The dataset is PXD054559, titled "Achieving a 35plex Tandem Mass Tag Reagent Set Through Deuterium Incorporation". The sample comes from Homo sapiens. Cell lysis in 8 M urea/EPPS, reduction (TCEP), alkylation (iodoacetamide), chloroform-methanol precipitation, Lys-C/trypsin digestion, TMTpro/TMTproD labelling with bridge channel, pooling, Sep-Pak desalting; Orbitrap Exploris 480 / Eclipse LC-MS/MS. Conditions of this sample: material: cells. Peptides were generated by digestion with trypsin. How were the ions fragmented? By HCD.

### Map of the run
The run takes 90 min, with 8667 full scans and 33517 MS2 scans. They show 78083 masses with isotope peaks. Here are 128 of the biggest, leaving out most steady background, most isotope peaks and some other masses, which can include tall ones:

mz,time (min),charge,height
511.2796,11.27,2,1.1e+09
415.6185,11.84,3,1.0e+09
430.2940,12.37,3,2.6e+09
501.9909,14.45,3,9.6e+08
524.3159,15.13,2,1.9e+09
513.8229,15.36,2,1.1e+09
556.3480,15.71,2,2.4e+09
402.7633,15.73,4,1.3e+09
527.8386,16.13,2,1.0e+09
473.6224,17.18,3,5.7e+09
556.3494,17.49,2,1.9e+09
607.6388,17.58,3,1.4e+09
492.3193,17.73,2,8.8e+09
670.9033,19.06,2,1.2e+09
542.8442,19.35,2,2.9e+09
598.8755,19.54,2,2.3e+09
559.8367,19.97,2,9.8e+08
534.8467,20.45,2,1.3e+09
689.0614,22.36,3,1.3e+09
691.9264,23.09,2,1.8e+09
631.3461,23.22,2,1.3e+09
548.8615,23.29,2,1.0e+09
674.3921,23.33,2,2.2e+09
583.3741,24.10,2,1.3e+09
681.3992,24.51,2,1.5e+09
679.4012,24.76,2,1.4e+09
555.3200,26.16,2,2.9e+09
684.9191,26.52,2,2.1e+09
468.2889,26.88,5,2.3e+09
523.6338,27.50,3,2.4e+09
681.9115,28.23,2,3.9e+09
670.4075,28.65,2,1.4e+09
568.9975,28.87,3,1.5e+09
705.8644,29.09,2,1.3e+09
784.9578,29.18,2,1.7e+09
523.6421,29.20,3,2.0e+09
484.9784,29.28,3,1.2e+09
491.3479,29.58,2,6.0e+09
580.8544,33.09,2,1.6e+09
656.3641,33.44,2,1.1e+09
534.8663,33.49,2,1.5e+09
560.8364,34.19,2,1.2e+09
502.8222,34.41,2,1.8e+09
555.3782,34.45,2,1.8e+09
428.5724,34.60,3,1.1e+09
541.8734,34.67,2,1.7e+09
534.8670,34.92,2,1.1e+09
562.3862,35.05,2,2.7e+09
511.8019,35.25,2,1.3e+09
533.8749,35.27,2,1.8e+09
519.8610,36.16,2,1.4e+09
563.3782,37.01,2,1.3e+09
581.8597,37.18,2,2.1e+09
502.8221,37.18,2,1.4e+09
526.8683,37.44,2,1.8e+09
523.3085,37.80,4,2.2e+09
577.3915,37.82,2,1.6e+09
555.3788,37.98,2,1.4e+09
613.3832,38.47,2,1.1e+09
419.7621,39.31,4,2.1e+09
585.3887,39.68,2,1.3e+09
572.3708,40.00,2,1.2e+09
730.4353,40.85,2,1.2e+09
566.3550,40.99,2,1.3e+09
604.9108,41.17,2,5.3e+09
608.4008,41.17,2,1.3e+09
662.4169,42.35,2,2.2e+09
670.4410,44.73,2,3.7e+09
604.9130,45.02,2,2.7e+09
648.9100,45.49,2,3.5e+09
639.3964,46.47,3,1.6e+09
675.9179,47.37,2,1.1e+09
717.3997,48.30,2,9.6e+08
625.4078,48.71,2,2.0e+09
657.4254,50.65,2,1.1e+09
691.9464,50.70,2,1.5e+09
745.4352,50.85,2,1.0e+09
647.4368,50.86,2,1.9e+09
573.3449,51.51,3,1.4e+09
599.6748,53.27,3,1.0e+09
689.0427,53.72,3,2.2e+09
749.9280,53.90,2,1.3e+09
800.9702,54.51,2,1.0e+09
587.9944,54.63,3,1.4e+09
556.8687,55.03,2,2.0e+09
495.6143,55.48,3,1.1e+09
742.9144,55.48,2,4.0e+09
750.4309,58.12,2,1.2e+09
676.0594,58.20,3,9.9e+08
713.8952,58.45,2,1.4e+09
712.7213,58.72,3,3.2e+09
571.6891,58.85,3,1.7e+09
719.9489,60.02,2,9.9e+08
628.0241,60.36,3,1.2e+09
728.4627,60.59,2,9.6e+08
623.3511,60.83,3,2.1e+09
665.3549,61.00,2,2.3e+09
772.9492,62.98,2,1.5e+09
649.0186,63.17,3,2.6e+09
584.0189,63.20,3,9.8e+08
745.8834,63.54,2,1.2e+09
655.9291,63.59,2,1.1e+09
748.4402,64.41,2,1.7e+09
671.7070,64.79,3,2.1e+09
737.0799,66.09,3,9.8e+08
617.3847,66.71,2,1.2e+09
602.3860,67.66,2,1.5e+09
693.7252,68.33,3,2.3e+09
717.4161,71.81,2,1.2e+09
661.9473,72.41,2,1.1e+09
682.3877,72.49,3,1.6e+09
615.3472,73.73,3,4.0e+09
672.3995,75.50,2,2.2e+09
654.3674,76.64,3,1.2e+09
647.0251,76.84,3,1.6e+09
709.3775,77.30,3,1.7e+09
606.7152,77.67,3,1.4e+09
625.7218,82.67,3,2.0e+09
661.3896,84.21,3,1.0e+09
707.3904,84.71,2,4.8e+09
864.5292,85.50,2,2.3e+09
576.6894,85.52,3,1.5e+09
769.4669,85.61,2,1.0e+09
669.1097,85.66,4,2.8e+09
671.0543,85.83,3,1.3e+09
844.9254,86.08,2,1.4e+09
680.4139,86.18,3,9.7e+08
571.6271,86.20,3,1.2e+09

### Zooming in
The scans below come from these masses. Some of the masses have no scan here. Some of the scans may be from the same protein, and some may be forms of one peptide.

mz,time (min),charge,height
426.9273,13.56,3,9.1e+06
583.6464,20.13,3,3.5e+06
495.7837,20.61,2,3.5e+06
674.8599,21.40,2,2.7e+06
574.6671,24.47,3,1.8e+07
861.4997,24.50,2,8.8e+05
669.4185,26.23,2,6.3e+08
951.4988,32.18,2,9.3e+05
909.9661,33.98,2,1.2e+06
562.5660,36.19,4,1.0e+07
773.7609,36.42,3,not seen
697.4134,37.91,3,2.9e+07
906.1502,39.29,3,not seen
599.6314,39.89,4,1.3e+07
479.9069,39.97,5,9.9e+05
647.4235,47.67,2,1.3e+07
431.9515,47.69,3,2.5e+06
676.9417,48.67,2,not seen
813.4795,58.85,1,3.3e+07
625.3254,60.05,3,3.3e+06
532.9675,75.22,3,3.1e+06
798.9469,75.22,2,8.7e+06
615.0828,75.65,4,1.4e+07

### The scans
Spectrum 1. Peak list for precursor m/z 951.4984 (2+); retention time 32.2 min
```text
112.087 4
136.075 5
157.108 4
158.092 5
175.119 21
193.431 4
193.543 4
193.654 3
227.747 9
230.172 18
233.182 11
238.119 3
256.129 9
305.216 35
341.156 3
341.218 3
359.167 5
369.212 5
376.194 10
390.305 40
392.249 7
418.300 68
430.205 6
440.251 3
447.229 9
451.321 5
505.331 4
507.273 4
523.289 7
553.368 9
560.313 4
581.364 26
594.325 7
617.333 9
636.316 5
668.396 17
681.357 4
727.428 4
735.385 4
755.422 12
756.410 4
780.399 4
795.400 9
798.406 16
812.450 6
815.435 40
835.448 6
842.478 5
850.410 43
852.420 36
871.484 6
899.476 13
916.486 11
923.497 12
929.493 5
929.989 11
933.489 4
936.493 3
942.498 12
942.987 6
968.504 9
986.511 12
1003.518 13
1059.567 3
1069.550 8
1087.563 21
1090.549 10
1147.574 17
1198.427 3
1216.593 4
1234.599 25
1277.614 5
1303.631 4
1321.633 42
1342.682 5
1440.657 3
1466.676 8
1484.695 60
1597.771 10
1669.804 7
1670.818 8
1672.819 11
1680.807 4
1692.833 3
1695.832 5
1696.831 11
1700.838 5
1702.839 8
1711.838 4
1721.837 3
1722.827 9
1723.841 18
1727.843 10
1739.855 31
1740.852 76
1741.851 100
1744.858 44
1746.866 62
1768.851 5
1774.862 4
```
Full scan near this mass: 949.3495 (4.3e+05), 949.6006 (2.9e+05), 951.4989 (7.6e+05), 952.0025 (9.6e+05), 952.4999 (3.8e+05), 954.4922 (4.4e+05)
Match: (tmtpro)-LYSSGSSTPTGLAGGSR
Probability correct: 99%
Annotation:
* 112.087 = Imm-R-NH3
* 136.075 = Imm-Y
* 157.108 = y1-H2O
* 158.092 = y1-NH3
* 175.119 = y1
* 238.119 = internal PTG-H2O
* 256.129 = internal PTG
* 305.216 = tag ion
* 359.167 = y4-NH3
* 369.212 = internal PTGL
* 376.194 = y4
* 390.305 = a1
* 418.300 = b1
* 430.205 = y5-NH3
* 440.251 = internal PTGLA
* 447.229 = y5
* 553.368 = a2
* 560.313 = y6
* 581.364 = b2
* 617.333 = y7
* 668.396 = b3
* 727.428 = a4
* 755.422 = b4
* 798.406 = y9-NH3
* 812.450 = b5
* 815.435 = y9
* 871.484 = a6
* 899.476 = b6
* 916.486 = y10
* 942.498 = precursor-H2O++
* 942.987 = precursor-NH3++
* 968.504 = b7-H2O
* 986.511 = b7
* 1003.518 = y11
* 1059.567 = a8
* 1069.550 = b8-H2O
* 1087.563 = b8
* 1090.549 = y12
* 1147.574 = y13
* 1216.593 = y14-H2O
* 1234.599 = y14
* 1303.631 = y15-H2O
* 1321.633 = y15
* 1342.682 = b11
* 1466.676 = y16-H2O
* 1484.695 = y16

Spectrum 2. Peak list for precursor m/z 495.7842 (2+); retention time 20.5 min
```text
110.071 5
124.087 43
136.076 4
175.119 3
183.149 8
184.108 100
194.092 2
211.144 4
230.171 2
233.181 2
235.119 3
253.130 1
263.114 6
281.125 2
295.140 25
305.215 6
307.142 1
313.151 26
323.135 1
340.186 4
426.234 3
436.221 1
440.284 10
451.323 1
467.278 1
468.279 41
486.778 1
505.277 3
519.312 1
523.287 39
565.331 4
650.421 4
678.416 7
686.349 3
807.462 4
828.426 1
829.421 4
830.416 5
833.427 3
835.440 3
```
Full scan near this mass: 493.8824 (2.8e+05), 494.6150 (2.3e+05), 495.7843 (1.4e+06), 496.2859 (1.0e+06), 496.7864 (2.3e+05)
Match: no confident match

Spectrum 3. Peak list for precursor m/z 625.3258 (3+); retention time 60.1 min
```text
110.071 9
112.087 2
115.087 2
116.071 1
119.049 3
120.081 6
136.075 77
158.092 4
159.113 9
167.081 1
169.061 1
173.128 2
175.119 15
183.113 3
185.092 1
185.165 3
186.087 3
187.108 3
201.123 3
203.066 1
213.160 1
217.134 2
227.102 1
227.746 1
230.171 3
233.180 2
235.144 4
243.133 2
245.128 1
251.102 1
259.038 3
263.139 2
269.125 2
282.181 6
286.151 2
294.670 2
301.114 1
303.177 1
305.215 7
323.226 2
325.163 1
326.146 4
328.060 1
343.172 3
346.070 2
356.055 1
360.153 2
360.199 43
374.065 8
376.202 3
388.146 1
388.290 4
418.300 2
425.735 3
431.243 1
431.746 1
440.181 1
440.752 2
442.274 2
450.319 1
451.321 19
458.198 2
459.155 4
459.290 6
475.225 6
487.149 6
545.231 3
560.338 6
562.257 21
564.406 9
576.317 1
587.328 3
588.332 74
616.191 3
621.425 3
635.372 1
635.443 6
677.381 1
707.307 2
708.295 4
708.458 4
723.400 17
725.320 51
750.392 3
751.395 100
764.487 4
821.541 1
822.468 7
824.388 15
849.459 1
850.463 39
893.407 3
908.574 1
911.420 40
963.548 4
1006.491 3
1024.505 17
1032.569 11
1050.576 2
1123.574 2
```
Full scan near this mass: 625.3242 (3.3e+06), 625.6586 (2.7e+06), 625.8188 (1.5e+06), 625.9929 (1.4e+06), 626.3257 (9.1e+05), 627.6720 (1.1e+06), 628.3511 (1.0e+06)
Match: (tmtpro)-PGEYVLSVYSDGQR
Probability correct: 99%
Annotation:
* 112.087 = Imm-R-NH3
* 136.075 = Imm-Y
* 158.092 = y1-NH3
* 159.113 = internal SV-CO
* 173.128 = internal LS-CO
* 175.119 = y1
* 183.113 = internal LS-H2O
* 185.165 = internal VL-CO
* 186.087 = internal GQ
* 187.108 = internal SV
* 201.123 = internal LS
* 203.066 = internal SD
* 213.160 = internal VL
* 235.144 = internal YV-CO
* 251.102 = internal YS
* 263.139 = internal YV
* 286.151 = y2-NH3
* 301.114 = internal DGQ
* 303.177 = y2
* 305.215 = tag ion
* 343.172 = y3-NH3
* 360.199 = y3
* 388.146 = internal SDGQ
* 458.198 = y4-NH3
* 459.290 = b2
* 475.225 = y4
* 545.231 = y5-NH3
* 560.338 = a3
* 562.257 = y5
* 588.332 = b3
* 707.307 = y6-H2O
* 708.295 = y6-NH3
* 723.400 = a4
* 725.320 = y6
* 751.395 = b4
* 822.468 = a5
* 824.388 = y7
* 850.463 = b5
* 893.407 = y8-H2O
* 911.420 = y8
* 963.548 = b6
* 1006.491 = y9-H2O
* 1024.505 = y9
* 1032.569 = b7-H2O
* 1050.576 = b7
* 1123.574 = y10

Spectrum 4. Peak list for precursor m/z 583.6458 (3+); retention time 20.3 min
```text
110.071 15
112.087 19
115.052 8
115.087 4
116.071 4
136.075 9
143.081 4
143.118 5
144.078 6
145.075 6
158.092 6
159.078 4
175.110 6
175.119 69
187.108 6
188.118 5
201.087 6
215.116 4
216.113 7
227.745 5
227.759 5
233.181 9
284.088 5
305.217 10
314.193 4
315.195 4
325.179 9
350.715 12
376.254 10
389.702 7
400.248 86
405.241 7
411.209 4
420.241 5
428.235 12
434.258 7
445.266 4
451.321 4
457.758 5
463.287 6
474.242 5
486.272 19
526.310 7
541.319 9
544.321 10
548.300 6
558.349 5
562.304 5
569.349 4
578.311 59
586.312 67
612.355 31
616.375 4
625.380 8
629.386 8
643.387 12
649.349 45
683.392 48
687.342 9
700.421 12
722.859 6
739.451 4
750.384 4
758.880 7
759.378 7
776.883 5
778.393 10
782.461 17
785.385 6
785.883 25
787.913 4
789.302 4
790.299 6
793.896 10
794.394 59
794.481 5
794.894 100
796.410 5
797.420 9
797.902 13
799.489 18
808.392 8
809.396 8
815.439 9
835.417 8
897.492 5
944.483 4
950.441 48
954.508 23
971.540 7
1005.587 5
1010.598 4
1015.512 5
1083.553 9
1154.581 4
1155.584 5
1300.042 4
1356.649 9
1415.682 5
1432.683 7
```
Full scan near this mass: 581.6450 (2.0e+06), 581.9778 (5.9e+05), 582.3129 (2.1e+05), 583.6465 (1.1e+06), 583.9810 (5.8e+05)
Match: (tmtpro)-ASDAEGDVAALNRR
Probability correct: 99%
Annotation:
* 112.087 = Imm-R-NH3
* 115.087 = internal AA-CO
* 143.081 = internal AA
* 158.092 = y1-NH3
* 175.119 = y1
* 201.087 = internal AE
* 305.217 = tag ion
* 314.193 = y2-NH3
* 315.195 = y5++
* 350.715 = y6++
* 376.254 = b1
* 400.248 = y7++
* 428.235 = y3-NH3
* 445.266 = y3
* 457.758 = y8++
* 463.287 = b2
* 486.272 = y9++
* 541.319 = y4-NH3
* 558.349 = y4
* 578.311 = b3
* 586.312 = y11++
* 612.355 = y5-NH3
* 629.386 = y5
* 649.349 = b4
* 683.392 = y6-NH3
* 687.342 = y13++
* 700.421 = y6
* 778.393 = b5
* 782.461 = y7-NH3
* 787.913 = b13++
* 799.489 = y7
* 835.417 = b6
* 897.492 = y8-NH3
* 950.441 = b7
* 954.508 = y9-NH3
* 971.540 = y9
* 1083.553 = y10-NH3
* 1154.581 = y11-NH3
* 1155.584 = y11-NH3 isotope
* 1356.649 = y13-NH3

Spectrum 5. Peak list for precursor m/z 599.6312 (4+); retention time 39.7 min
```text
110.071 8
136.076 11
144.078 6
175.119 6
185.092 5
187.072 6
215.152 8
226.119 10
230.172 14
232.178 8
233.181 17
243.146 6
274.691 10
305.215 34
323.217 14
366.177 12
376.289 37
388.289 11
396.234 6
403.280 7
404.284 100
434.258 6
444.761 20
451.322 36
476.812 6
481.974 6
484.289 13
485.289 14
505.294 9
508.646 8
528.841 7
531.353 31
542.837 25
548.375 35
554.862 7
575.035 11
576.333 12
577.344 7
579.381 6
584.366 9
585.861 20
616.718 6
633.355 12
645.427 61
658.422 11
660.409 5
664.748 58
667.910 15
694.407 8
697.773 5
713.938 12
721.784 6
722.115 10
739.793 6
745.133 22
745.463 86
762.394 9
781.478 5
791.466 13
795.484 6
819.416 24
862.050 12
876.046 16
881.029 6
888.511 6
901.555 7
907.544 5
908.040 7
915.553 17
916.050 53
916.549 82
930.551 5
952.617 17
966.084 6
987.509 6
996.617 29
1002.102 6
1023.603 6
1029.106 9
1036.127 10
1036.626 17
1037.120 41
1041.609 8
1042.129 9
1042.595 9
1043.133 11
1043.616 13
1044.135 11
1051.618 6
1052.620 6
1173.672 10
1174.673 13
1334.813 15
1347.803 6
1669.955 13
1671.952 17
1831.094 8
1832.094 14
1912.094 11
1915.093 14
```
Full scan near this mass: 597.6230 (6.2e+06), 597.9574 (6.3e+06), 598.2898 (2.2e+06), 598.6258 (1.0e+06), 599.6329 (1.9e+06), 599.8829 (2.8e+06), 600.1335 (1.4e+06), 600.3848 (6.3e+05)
Match: (tmtpro)-VPQK(tmtpro)PERPPLPPK(tmtpro)
Probability correct: 99%
Annotation:
* 274.691 = y2++
* 305.215 = tag ion
* 323.217 = y3++
* 376.289 = a1
* 404.284 = b1
* 451.322 = y1
* 476.812 = y6++
* 481.974 = b7+++
* 531.353 = b4++
* 548.375 = y2
* 554.862 = y7++
* 584.366 = b10+++
* 616.718 = b11+++
* 645.427 = y3
* 658.422 = internal PQK(tmtpro)
* 664.748 = y12+++
* 667.910 = y9++
* 713.938 = b7-NH3++
* 876.046 = b10++
* 952.617 = y6
* 996.617 = y12++
* 1334.813 = y9

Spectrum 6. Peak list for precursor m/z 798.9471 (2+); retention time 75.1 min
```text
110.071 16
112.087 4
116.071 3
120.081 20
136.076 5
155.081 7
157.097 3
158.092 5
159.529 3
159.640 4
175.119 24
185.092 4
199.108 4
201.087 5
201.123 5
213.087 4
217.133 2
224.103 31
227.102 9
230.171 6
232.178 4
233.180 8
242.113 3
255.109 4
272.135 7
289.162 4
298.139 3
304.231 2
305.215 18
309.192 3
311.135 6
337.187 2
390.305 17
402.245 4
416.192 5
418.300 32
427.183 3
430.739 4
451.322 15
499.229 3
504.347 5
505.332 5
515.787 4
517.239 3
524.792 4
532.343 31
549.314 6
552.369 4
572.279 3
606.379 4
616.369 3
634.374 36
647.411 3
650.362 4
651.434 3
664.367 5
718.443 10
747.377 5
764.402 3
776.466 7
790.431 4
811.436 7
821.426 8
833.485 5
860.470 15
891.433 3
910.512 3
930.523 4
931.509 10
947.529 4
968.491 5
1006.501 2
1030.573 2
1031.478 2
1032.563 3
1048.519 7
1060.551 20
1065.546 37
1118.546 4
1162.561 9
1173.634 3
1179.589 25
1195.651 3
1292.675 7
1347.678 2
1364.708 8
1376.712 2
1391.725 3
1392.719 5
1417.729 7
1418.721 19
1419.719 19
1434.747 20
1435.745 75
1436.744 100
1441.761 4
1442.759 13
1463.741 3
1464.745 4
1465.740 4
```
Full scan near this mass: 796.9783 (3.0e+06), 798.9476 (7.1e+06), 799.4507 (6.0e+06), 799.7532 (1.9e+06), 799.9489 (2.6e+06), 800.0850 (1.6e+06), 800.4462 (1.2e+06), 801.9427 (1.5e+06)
Match: (tmtpro)-LNPFGNTFLNR
Probability correct: 99%
Annotation:
* 112.087 = Imm-R-NH3
* 120.081 = Imm-F
* 158.092 = y1-NH3
* 175.119 = y1
* 272.135 = y2-NH3
* 289.162 = y2
* 305.215 = tag ion
* 390.305 = a1
* 402.245 = y3
* 416.192 = internal NPFG
* 418.300 = b1
* 504.347 = a2
* 517.239 = internal PFGNT
* 532.343 = b2
* 549.314 = y4
* 650.362 = y5
* 747.377 = y6-NH3
* 764.402 = y6
* 776.466 = b4
* 790.431 = precursor-NH3++
* 821.426 = y7
* 833.485 = b5
* 947.529 = b6
* 968.491 = y8
* 1030.573 = b7-H2O
* 1048.519 = y9-NH3
* 1065.546 = y9
* 1162.561 = y10-NH3
* 1179.589 = y10
* 1195.651 = b8

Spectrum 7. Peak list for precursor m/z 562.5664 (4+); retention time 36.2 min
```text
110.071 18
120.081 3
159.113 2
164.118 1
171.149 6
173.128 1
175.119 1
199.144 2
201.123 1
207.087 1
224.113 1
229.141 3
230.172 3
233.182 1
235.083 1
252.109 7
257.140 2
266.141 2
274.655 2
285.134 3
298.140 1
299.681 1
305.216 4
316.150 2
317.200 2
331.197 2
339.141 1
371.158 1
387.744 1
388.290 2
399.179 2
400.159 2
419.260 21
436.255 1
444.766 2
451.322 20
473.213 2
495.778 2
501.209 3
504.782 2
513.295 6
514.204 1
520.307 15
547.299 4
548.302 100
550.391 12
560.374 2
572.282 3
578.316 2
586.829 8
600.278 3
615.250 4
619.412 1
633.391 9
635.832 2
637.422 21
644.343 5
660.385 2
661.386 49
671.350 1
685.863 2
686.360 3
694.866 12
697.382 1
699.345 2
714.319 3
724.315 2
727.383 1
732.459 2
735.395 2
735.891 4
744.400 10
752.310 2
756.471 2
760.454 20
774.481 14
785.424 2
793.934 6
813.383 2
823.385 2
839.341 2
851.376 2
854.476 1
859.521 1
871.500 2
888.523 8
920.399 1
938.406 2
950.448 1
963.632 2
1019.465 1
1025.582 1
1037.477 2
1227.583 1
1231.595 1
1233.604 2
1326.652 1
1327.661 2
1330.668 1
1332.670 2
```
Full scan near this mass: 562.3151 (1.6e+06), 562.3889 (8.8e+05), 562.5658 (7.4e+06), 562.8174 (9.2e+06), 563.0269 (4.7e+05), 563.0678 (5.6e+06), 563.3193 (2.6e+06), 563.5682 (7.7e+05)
Match: (tmtpro)-NEIVVTDFHNHSVK(tmtpro)
Probability correct: 99%
Annotation:
* 110.071 = Imm-H
* 120.081 = Imm-F
* 171.149 = internal VV-CO
* 173.128 = internal VT-CO
* 199.144 = internal VV
* 201.123 = internal VT
* 224.113 = internal HN-CO
* 252.109 = internal HN
* 257.140 = internal FH-CO
* 285.134 = internal FH
* 298.140 = internal VTD-H2O
* 305.216 = tag ion
* 316.150 = internal VTD
* 339.141 = internal NHS
* 387.744 = y4++
* 399.179 = internal FHN
* 400.159 = internal DFH
* 419.260 = b1
* 436.255 = y5-NH3++
* 444.766 = y5++
* 451.322 = y1
* 501.209 = internal TDFH
* 504.782 = y6-NH3++
* 513.295 = y6++
* 514.204 = internal DFHN
* 520.307 = a2
* 548.302 = b2
* 550.391 = y2
* 578.316 = y7-NH3++
* 586.829 = y7++
* 619.412 = y3-H2O
* 633.391 = a3
* 635.832 = y8-NH3++
* 637.422 = y3
* 644.343 = y8++
* 661.386 = b3
* 685.863 = y9-H2O++
* 686.360 = y9-NH3++
* 694.866 = y9++
* 732.459 = a4
* 735.395 = y10-H2O++
* 735.891 = y10-NH3++
* 744.400 = y10++
* 756.471 = y4-H2O
* 760.454 = b4
* 774.481 = y4
* 785.424 = y11-NH3++
* 793.934 = y11++
* 859.521 = b5
* 871.500 = y5-NH3
* 888.523 = y5
* 1025.582 = y6

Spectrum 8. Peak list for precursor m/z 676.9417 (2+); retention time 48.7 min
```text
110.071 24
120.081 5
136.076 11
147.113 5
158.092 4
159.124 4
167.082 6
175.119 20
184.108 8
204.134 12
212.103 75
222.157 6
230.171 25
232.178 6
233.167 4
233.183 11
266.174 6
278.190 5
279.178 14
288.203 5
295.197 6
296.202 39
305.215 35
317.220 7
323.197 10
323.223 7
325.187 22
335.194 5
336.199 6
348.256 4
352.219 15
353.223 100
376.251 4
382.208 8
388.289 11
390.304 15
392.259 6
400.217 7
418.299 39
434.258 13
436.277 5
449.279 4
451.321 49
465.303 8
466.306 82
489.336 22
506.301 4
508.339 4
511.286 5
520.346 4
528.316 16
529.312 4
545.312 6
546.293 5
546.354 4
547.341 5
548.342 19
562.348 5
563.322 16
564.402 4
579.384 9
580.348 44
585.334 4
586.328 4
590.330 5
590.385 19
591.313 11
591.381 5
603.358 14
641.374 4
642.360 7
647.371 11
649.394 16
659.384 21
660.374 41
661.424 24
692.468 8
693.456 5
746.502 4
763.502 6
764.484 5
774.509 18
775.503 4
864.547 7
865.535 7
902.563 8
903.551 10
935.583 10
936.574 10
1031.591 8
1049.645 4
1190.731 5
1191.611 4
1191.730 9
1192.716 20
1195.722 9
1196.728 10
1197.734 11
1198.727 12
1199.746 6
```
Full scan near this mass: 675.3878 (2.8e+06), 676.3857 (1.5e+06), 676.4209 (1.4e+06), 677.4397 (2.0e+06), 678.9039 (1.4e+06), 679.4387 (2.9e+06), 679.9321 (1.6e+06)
Match: (tmtpro)-LATALQK(tmtpro)
Probability correct: 99%
Annotation:
* 305.215 = tag ion
* 390.304 = a1
* 418.299 = b1
* 451.321 = y1
* 489.336 = b2
* 562.348 = y2-NH3
* 579.384 = y2
* 590.385 = b3
* 661.424 = b4
* 692.468 = y3
* 763.502 = y4
* 774.509 = b5
* 864.547 = y5
* 902.563 = b6
* 935.583 = y6

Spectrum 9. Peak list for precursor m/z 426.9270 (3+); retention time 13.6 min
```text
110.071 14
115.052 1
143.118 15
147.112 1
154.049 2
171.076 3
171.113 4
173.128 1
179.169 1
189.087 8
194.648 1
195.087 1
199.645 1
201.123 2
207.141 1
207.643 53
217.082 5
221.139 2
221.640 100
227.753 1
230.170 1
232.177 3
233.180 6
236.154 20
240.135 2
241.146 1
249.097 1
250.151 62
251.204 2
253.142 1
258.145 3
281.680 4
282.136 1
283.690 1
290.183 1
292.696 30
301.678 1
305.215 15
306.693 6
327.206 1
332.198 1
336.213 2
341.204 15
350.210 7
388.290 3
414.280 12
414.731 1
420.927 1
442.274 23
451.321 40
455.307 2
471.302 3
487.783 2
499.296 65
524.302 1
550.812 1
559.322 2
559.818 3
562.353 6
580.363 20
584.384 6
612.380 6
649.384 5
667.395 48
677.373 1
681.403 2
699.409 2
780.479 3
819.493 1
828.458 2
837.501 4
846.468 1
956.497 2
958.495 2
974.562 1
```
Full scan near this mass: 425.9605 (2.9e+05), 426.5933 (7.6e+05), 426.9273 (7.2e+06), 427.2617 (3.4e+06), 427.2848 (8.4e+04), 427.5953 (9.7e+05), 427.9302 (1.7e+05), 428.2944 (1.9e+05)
Match: (tmtpro)-HGLPANLPR
Probability correct: 55%
Annotation:
* 110.071 = Imm-H
* 143.118 = internal GL-CO
* 171.113 = internal GL
* 221.640 = b1++
* 241.146 = b2-H2O++
* 250.151 = b2++
* 305.215 = tag ion
* 306.693 = b3++
* 414.280 = a1
* 420.927 = precursor-H2O+++
* 442.274 = b1
* 471.302 = a2
* 499.296 = b2
* 584.384 = a3
* 612.380 = b3
* 667.395 = y6
* 837.501 = y8

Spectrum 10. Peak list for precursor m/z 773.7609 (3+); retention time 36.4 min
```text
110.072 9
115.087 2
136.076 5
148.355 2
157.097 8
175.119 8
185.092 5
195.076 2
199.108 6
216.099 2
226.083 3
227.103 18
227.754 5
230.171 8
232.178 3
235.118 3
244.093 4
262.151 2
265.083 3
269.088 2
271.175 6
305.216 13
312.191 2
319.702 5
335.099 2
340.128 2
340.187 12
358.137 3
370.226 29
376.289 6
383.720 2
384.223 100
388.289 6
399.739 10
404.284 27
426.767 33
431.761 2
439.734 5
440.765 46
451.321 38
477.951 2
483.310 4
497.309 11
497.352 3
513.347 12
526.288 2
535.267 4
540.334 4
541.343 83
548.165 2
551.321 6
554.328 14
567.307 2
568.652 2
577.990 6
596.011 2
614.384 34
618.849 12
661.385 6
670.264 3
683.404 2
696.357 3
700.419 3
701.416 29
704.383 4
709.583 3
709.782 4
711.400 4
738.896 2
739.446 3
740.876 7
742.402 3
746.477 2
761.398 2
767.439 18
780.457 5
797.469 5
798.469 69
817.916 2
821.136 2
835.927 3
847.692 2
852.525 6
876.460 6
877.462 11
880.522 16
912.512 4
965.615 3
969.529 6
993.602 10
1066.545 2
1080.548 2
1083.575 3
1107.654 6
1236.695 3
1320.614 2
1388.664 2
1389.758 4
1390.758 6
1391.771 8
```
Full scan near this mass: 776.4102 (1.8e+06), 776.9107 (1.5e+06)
Match: (tmtpro)-VHPEIINENGNPSYK(tmtpro)
Probability correct: 99%
Annotation:
* 110.072 = Imm-H
* 136.076 = Imm-Y
* 157.097 = internal PS-CO
* 185.092 = internal PS
* 199.108 = internal PE-CO
* 216.099 = internal NE-CO
* 226.083 = internal NE-H2O
* 227.103 = internal PE
* 235.118 = internal HP
* 244.093 = internal NE
* 271.175 = b2++
* 305.216 = tag ion
* 319.702 = b3++
* 340.128 = internal NEN-H2O
* 340.187 = internal PEI
* 358.137 = internal NEN
* 376.289 = a1
* 384.223 = b4++
* 399.739 = y4++
* 404.284 = b1
* 431.761 = b5-H2O++
* 440.765 = b5++
* 451.321 = y1
* 497.309 = b6++
* 513.347 = a2
* 541.343 = b2
* 554.328 = b7++
* 614.384 = y2
* 618.849 = b8++
* 683.404 = y3-H2O
* 696.357 = internal PEIINE
* 701.416 = y3
* 704.383 = b10++
* 739.446 = a4
* 761.398 = b11++
* 767.439 = b4
* 780.457 = y4-H2O
* 798.469 = y4
* 852.525 = a5
* 880.522 = b5
* 912.512 = y5
* 965.615 = a6
* 969.529 = y6
* 993.602 = b6
* 1066.545 = y7-NH3
* 1083.575 = y7
* 1107.654 = b7
* 1236.695 = b8
* 1389.758 = b10-H2O
* 1390.758 = b10-H2O isotope
* 1391.771 = b10-H2O 2nd isotope

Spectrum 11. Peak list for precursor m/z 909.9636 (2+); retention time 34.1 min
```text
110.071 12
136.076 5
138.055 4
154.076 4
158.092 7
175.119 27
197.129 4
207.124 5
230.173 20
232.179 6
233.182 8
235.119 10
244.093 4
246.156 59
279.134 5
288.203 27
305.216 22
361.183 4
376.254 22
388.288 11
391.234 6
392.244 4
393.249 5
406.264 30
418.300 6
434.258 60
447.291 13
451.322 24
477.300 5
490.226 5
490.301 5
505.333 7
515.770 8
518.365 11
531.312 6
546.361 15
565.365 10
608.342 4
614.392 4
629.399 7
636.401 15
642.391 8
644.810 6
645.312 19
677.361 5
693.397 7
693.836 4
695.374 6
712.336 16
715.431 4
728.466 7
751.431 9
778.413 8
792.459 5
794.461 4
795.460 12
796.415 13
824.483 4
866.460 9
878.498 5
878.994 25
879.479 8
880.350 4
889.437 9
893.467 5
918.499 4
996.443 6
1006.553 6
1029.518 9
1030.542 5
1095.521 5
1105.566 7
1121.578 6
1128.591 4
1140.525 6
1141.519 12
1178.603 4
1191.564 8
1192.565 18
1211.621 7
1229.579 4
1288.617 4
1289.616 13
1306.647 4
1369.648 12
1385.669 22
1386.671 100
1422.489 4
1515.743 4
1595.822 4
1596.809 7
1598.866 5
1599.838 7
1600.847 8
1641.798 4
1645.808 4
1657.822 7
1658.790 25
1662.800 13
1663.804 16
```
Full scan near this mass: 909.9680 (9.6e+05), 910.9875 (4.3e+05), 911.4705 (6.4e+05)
Match: (tmtpro)-EPPPVVNYEEDAR
Probability correct: 99%
Annotation:
* 136.076 = Imm-Y
* 158.092 = y1-NH3
* 175.119 = y1
* 246.156 = y2
* 305.216 = tag ion
* 361.183 = y3
* 391.234 = internal PPPV
* 393.249 = internal PPVV
* 406.264 = a1
* 434.258 = b1
* 490.226 = y4
* 490.301 = internal PPPVV
* 531.312 = b2
* 644.810 = y11++
* 824.483 = b5
* 1191.564 = y10
* 1288.617 = y11
* 1385.669 = y12

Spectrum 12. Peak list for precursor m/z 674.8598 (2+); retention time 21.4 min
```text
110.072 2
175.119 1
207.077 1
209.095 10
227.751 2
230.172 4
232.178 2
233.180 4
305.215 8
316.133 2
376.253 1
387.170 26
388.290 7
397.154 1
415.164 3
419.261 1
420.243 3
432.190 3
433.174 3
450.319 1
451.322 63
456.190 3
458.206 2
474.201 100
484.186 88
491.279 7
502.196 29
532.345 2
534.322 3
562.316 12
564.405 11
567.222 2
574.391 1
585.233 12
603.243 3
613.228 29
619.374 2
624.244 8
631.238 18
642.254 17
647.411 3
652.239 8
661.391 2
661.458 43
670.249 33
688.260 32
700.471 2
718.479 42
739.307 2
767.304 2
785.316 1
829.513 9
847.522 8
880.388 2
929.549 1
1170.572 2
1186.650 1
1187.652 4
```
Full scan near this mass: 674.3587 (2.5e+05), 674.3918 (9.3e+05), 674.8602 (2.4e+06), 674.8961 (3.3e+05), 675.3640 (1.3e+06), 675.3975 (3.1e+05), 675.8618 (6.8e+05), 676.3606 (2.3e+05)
Match: (ac)-MAAEADGPLK(tmtpro)
Probability correct: 55%
Annotation:
* 305.215 = tag ion
* 316.133 = b3
* 451.322 = y1
* 564.405 = y2
* 603.243 = a6
* 613.228 = b6-H2O
* 631.238 = b6
* 661.458 = y3
* 670.249 = b7-H2O
* 688.260 = b7
* 700.471 = y4-H2O
* 718.479 = y4
* 767.304 = b8-H2O
* 785.316 = b8
* 880.388 = b9-H2O

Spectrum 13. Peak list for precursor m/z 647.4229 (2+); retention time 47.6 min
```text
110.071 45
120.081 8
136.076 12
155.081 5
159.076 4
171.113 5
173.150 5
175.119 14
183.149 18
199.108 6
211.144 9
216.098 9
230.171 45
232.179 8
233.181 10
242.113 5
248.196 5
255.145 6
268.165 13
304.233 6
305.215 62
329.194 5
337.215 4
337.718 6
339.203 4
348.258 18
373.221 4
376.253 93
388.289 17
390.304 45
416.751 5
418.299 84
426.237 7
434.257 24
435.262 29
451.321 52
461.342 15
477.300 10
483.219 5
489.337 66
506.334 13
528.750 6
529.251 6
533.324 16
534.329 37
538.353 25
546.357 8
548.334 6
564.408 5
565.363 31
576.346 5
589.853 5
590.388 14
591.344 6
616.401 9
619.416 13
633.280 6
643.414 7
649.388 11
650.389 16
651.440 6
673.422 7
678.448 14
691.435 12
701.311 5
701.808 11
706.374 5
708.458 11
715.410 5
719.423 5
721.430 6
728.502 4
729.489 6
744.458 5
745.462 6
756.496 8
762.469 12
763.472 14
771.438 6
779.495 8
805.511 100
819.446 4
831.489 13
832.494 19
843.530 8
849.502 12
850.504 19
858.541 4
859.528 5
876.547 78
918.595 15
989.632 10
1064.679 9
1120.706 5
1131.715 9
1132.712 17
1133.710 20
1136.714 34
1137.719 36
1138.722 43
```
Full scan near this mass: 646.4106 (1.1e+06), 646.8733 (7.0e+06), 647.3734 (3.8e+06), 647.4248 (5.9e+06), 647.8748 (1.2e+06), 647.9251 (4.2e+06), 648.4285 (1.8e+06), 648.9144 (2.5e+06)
Match: (tmtpro)-ALPGLSK(tmtpro)
Probability correct: 99%
Annotation:
* 268.165 = internal LPG
* 305.215 = tag ion
* 348.258 = a1
* 376.253 = b1
* 451.321 = y1
* 461.342 = a2
* 489.337 = b2
* 538.353 = y2
* 643.414 = b4
* 651.440 = y3
* 691.435 = y4-NH3
* 708.458 = y4
* 728.502 = a5
* 756.496 = b5
* 805.511 = y5
* 843.530 = b6
* 918.595 = y6

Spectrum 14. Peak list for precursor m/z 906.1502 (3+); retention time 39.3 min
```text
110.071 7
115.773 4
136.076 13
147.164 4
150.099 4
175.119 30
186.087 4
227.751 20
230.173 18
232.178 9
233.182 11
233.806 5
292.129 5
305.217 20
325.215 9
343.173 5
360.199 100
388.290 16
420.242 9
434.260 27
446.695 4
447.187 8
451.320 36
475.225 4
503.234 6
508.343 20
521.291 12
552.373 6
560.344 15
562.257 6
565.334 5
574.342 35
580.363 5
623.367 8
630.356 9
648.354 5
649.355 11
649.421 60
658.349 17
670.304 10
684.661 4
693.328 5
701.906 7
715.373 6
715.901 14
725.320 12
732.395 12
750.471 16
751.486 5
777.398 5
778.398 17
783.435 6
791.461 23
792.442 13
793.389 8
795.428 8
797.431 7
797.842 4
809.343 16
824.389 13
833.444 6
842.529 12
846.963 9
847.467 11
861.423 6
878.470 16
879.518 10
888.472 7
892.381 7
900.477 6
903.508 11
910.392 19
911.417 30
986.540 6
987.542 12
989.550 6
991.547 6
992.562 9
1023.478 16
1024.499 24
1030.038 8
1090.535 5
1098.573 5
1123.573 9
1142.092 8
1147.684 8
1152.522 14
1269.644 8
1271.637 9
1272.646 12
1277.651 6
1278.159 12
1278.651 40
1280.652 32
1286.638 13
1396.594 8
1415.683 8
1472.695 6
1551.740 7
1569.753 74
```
Compared with scan 3, this peptide measures about 842.47 Da heavier. The peaks in common include scan 3's y3, y4, y5, y6, y7, y8, y9 and y10.
Match: (tmtpro)-ESHGK(tmtpro)PGEYVLSVYSDGQR
Probability correct: 99%
Annotation:
* 110.071 = Imm-H
* 136.076 = Imm-Y
* 175.119 = y1
* 186.087 = internal GQ
* 305.217 = tag ion
* 343.173 = y3-NH3
* 360.199 = y3
* 434.260 = b1
* 447.187 = internal PGEY
* 475.225 = y4
* 521.291 = b2
* 562.257 = y5
* 565.334 = b5-H2O++
* 574.342 = b5++
* 630.356 = a3
* 658.349 = b3
* 715.373 = b4
* 715.901 = b8++
* 725.320 = y6
* 797.431 = b9++
* 824.389 = y7
* 846.963 = b10++
* 847.467 = b10++ isotope
* 900.477 = precursor-NH3+++
* 903.508 = b11++
* 911.417 = y8
* 987.542 = b13-H2O++
* 1024.499 = y9
* 1030.038 = y16++
* 1098.573 = y17++
* 1123.573 = y10
* 1142.092 = y18++
* 1147.684 = b5
* 1271.637 = b18++
* 1286.638 = y11
* 1415.683 = y12
* 1472.695 = y13
* 1551.740 = y14-H2O
* 1569.753 = y14

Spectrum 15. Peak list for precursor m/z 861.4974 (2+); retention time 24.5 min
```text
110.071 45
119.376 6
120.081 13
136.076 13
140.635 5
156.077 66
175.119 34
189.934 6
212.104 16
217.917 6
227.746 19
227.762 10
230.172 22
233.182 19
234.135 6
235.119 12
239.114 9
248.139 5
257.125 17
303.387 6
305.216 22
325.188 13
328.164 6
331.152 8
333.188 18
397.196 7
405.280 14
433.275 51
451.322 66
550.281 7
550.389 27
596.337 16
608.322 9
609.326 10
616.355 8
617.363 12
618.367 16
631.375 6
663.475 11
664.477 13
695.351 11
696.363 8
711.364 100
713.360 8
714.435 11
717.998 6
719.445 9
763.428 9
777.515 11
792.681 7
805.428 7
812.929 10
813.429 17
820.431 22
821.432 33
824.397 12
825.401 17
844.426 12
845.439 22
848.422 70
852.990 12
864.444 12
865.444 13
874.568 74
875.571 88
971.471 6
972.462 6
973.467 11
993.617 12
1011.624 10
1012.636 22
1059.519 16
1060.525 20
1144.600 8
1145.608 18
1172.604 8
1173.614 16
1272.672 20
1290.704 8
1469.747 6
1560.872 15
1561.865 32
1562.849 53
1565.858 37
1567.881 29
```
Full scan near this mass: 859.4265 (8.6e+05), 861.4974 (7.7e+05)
Match: (tmtpro)-QYDHPNIVK(tmtpro)
Probability correct: 99%
Annotation:
* 110.071 = Imm-H
* 136.076 = Imm-Y
* 305.216 = tag ion
* 325.188 = internal PNI
* 405.280 = a1
* 433.275 = b1
* 451.322 = y1
* 550.389 = y2
* 596.337 = b2
* 663.475 = y3
* 711.364 = b3
* 777.515 = y4
* 820.431 = a4
* 848.422 = b4
* 852.990 = precursor-NH3++
* 874.568 = y5
* 1011.624 = y6
* 1059.519 = b6
* 1060.525 = b6 isotope
* 1172.604 = b7

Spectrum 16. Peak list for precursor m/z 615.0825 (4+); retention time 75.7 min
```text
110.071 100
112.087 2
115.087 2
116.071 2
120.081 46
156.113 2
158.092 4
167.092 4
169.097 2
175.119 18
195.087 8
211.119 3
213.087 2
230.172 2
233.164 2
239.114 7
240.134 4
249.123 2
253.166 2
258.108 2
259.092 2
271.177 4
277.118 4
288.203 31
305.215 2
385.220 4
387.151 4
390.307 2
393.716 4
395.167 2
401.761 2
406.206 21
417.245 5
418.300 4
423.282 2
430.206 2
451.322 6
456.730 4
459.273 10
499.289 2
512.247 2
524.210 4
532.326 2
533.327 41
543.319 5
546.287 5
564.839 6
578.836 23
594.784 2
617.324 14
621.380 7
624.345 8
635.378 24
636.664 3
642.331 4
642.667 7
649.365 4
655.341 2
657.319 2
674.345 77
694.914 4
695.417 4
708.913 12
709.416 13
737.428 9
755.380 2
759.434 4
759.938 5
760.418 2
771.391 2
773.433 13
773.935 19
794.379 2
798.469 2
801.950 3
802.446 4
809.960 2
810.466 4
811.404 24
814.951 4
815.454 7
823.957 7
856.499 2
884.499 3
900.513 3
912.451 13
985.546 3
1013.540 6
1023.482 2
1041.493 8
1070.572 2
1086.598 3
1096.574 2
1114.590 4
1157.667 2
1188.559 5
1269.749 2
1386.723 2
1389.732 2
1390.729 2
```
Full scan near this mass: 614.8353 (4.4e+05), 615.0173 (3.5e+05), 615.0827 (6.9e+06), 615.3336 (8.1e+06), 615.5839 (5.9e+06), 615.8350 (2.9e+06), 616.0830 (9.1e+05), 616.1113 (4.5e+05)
Match: (tmtpro)-LDLRDPAALFETHGAEEIR
Probability correct: 99%
Annotation:
* 110.071 = Imm-H
* 112.087 = Imm-R-NH3
* 120.081 = Imm-F
* 158.092 = y1-NH3
* 167.092 = internal HG-CO
* 169.097 = internal PA
* 175.119 = y1
* 195.087 = internal HG
* 211.119 = internal TH-CO
* 213.087 = internal DP
* 239.114 = internal TH
* 240.134 = internal PAA
* 249.123 = internal FE-CO
* 258.108 = internal GAE
* 259.092 = internal EE
* 271.177 = y2-NH3
* 277.118 = internal FE
* 288.203 = y2
* 305.215 = tag ion
* 385.220 = internal DLR
* 387.151 = internal GAEE
* 390.307 = a1
* 395.167 = internal HGAE
* 401.761 = b4++
* 406.206 = y7++
* 417.245 = y3
* 418.300 = b1
* 456.730 = y8++
* 459.273 = b5++
* 499.289 = b6-NH3++
* 512.247 = y9-H2O++
* 533.327 = b2
* 543.319 = b7++
* 546.287 = y4
* 578.836 = b8++
* 594.784 = y10++
* 617.324 = y5
* 635.378 = b9++
* 642.331 = y17+++
* 642.667 = y17+++ isotope
* 657.319 = y6-NH3
* 674.345 = y6
* 708.913 = b10++
* 709.416 = b10++ isotope
* 773.433 = b11++
* 773.935 = b11++ isotope
* 794.379 = y7-NH3
* 811.404 = y7
* 814.951 = b12-H2O++
* 815.454 = b12-H2O++ isotope
* 823.957 = b12++
* 900.513 = b5-NH3
* 912.451 = y8
* 1023.482 = y9-H2O
* 1041.493 = y9
* 1188.559 = y10
* 1269.749 = b9

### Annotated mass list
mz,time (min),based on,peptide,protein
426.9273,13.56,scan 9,(tmtpro)-HGLPANLPR (uncertain),"EHD2, if the peptide is right"
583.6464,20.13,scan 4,(tmtpro)-ASDAEGDVAALNRR,a variant or close relative of TPM4
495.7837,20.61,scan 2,no label,-
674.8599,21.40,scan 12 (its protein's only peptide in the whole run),(ac)-MAAEADGPLK(tmtpro) (uncertain),"MPDU1, if the peptide is right (rests on one peptide)"
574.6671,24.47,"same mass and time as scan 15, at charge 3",(tmtpro)-QYDHPNIVK(tmtpro),FER
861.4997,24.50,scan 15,(tmtpro)-QYDHPNIVK(tmtpro),FER
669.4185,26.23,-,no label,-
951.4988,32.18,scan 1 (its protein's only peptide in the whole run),(tmtpro)-LYSSGSSTPTGLAGGSR,SIPA1L3 (rests on one peptide)
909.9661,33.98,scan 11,(tmtpro)-EPPPVVNYEEDAR,FER
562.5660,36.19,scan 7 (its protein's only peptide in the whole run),(tmtpro)-NEIVVTDFHNHSVK(tmtpro),TRIM3 (rests on one peptide)
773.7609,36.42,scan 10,(tmtpro)-VHPEIINENGNPSYK(tmtpro),TXNDC12
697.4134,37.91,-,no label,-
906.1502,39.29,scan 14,(tmtpro)-ESHGK(tmtpro)PGEYVLSVYSDGQR,FER
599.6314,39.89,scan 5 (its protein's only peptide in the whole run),(tmtpro)-VPQK(tmtpro)PERPPLPPK(tmtpro),SH2D4A (rests on one peptide)
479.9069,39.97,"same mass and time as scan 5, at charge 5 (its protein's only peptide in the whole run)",(tmtpro)-VPQK(tmtpro)PERPPLPPK(tmtpro),SH2D4A (rests on one peptide)
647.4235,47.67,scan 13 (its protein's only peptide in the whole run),(tmtpro)-ALPGLSK(tmtpro),LTBP1 (rests on one peptide)
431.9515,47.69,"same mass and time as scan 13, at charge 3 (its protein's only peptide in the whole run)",(tmtpro)-ALPGLSK(tmtpro),LTBP1 (rests on one peptide)
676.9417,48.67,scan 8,(tmtpro)-LATALQK(tmtpro),TPM4 (or a close relative)
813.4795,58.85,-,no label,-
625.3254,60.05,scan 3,(tmtpro)-PGEYVLSVYSDGQR,FER
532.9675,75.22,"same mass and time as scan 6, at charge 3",(tmtpro)-LNPFGNTFLNR,EHD2
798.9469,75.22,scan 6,(tmtpro)-LNPFGNTFLNR,EHD2
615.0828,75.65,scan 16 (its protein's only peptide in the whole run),(tmtpro)-LDLRDPAALFETHGAEEIR,COG1 (rests on one peptide)

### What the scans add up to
- Scans 3, 11, 14 and 15: 4 peptides of Tyrosine-protein kinase Fer (FER, P16591). These scans cover residues 395-407, 484-502 and 614-622 of its 822 residues.
- Scans 4 and 8: 2 peptides of Tropomyosin alpha-4 chain (TPM4, P67936) or of its close relatives.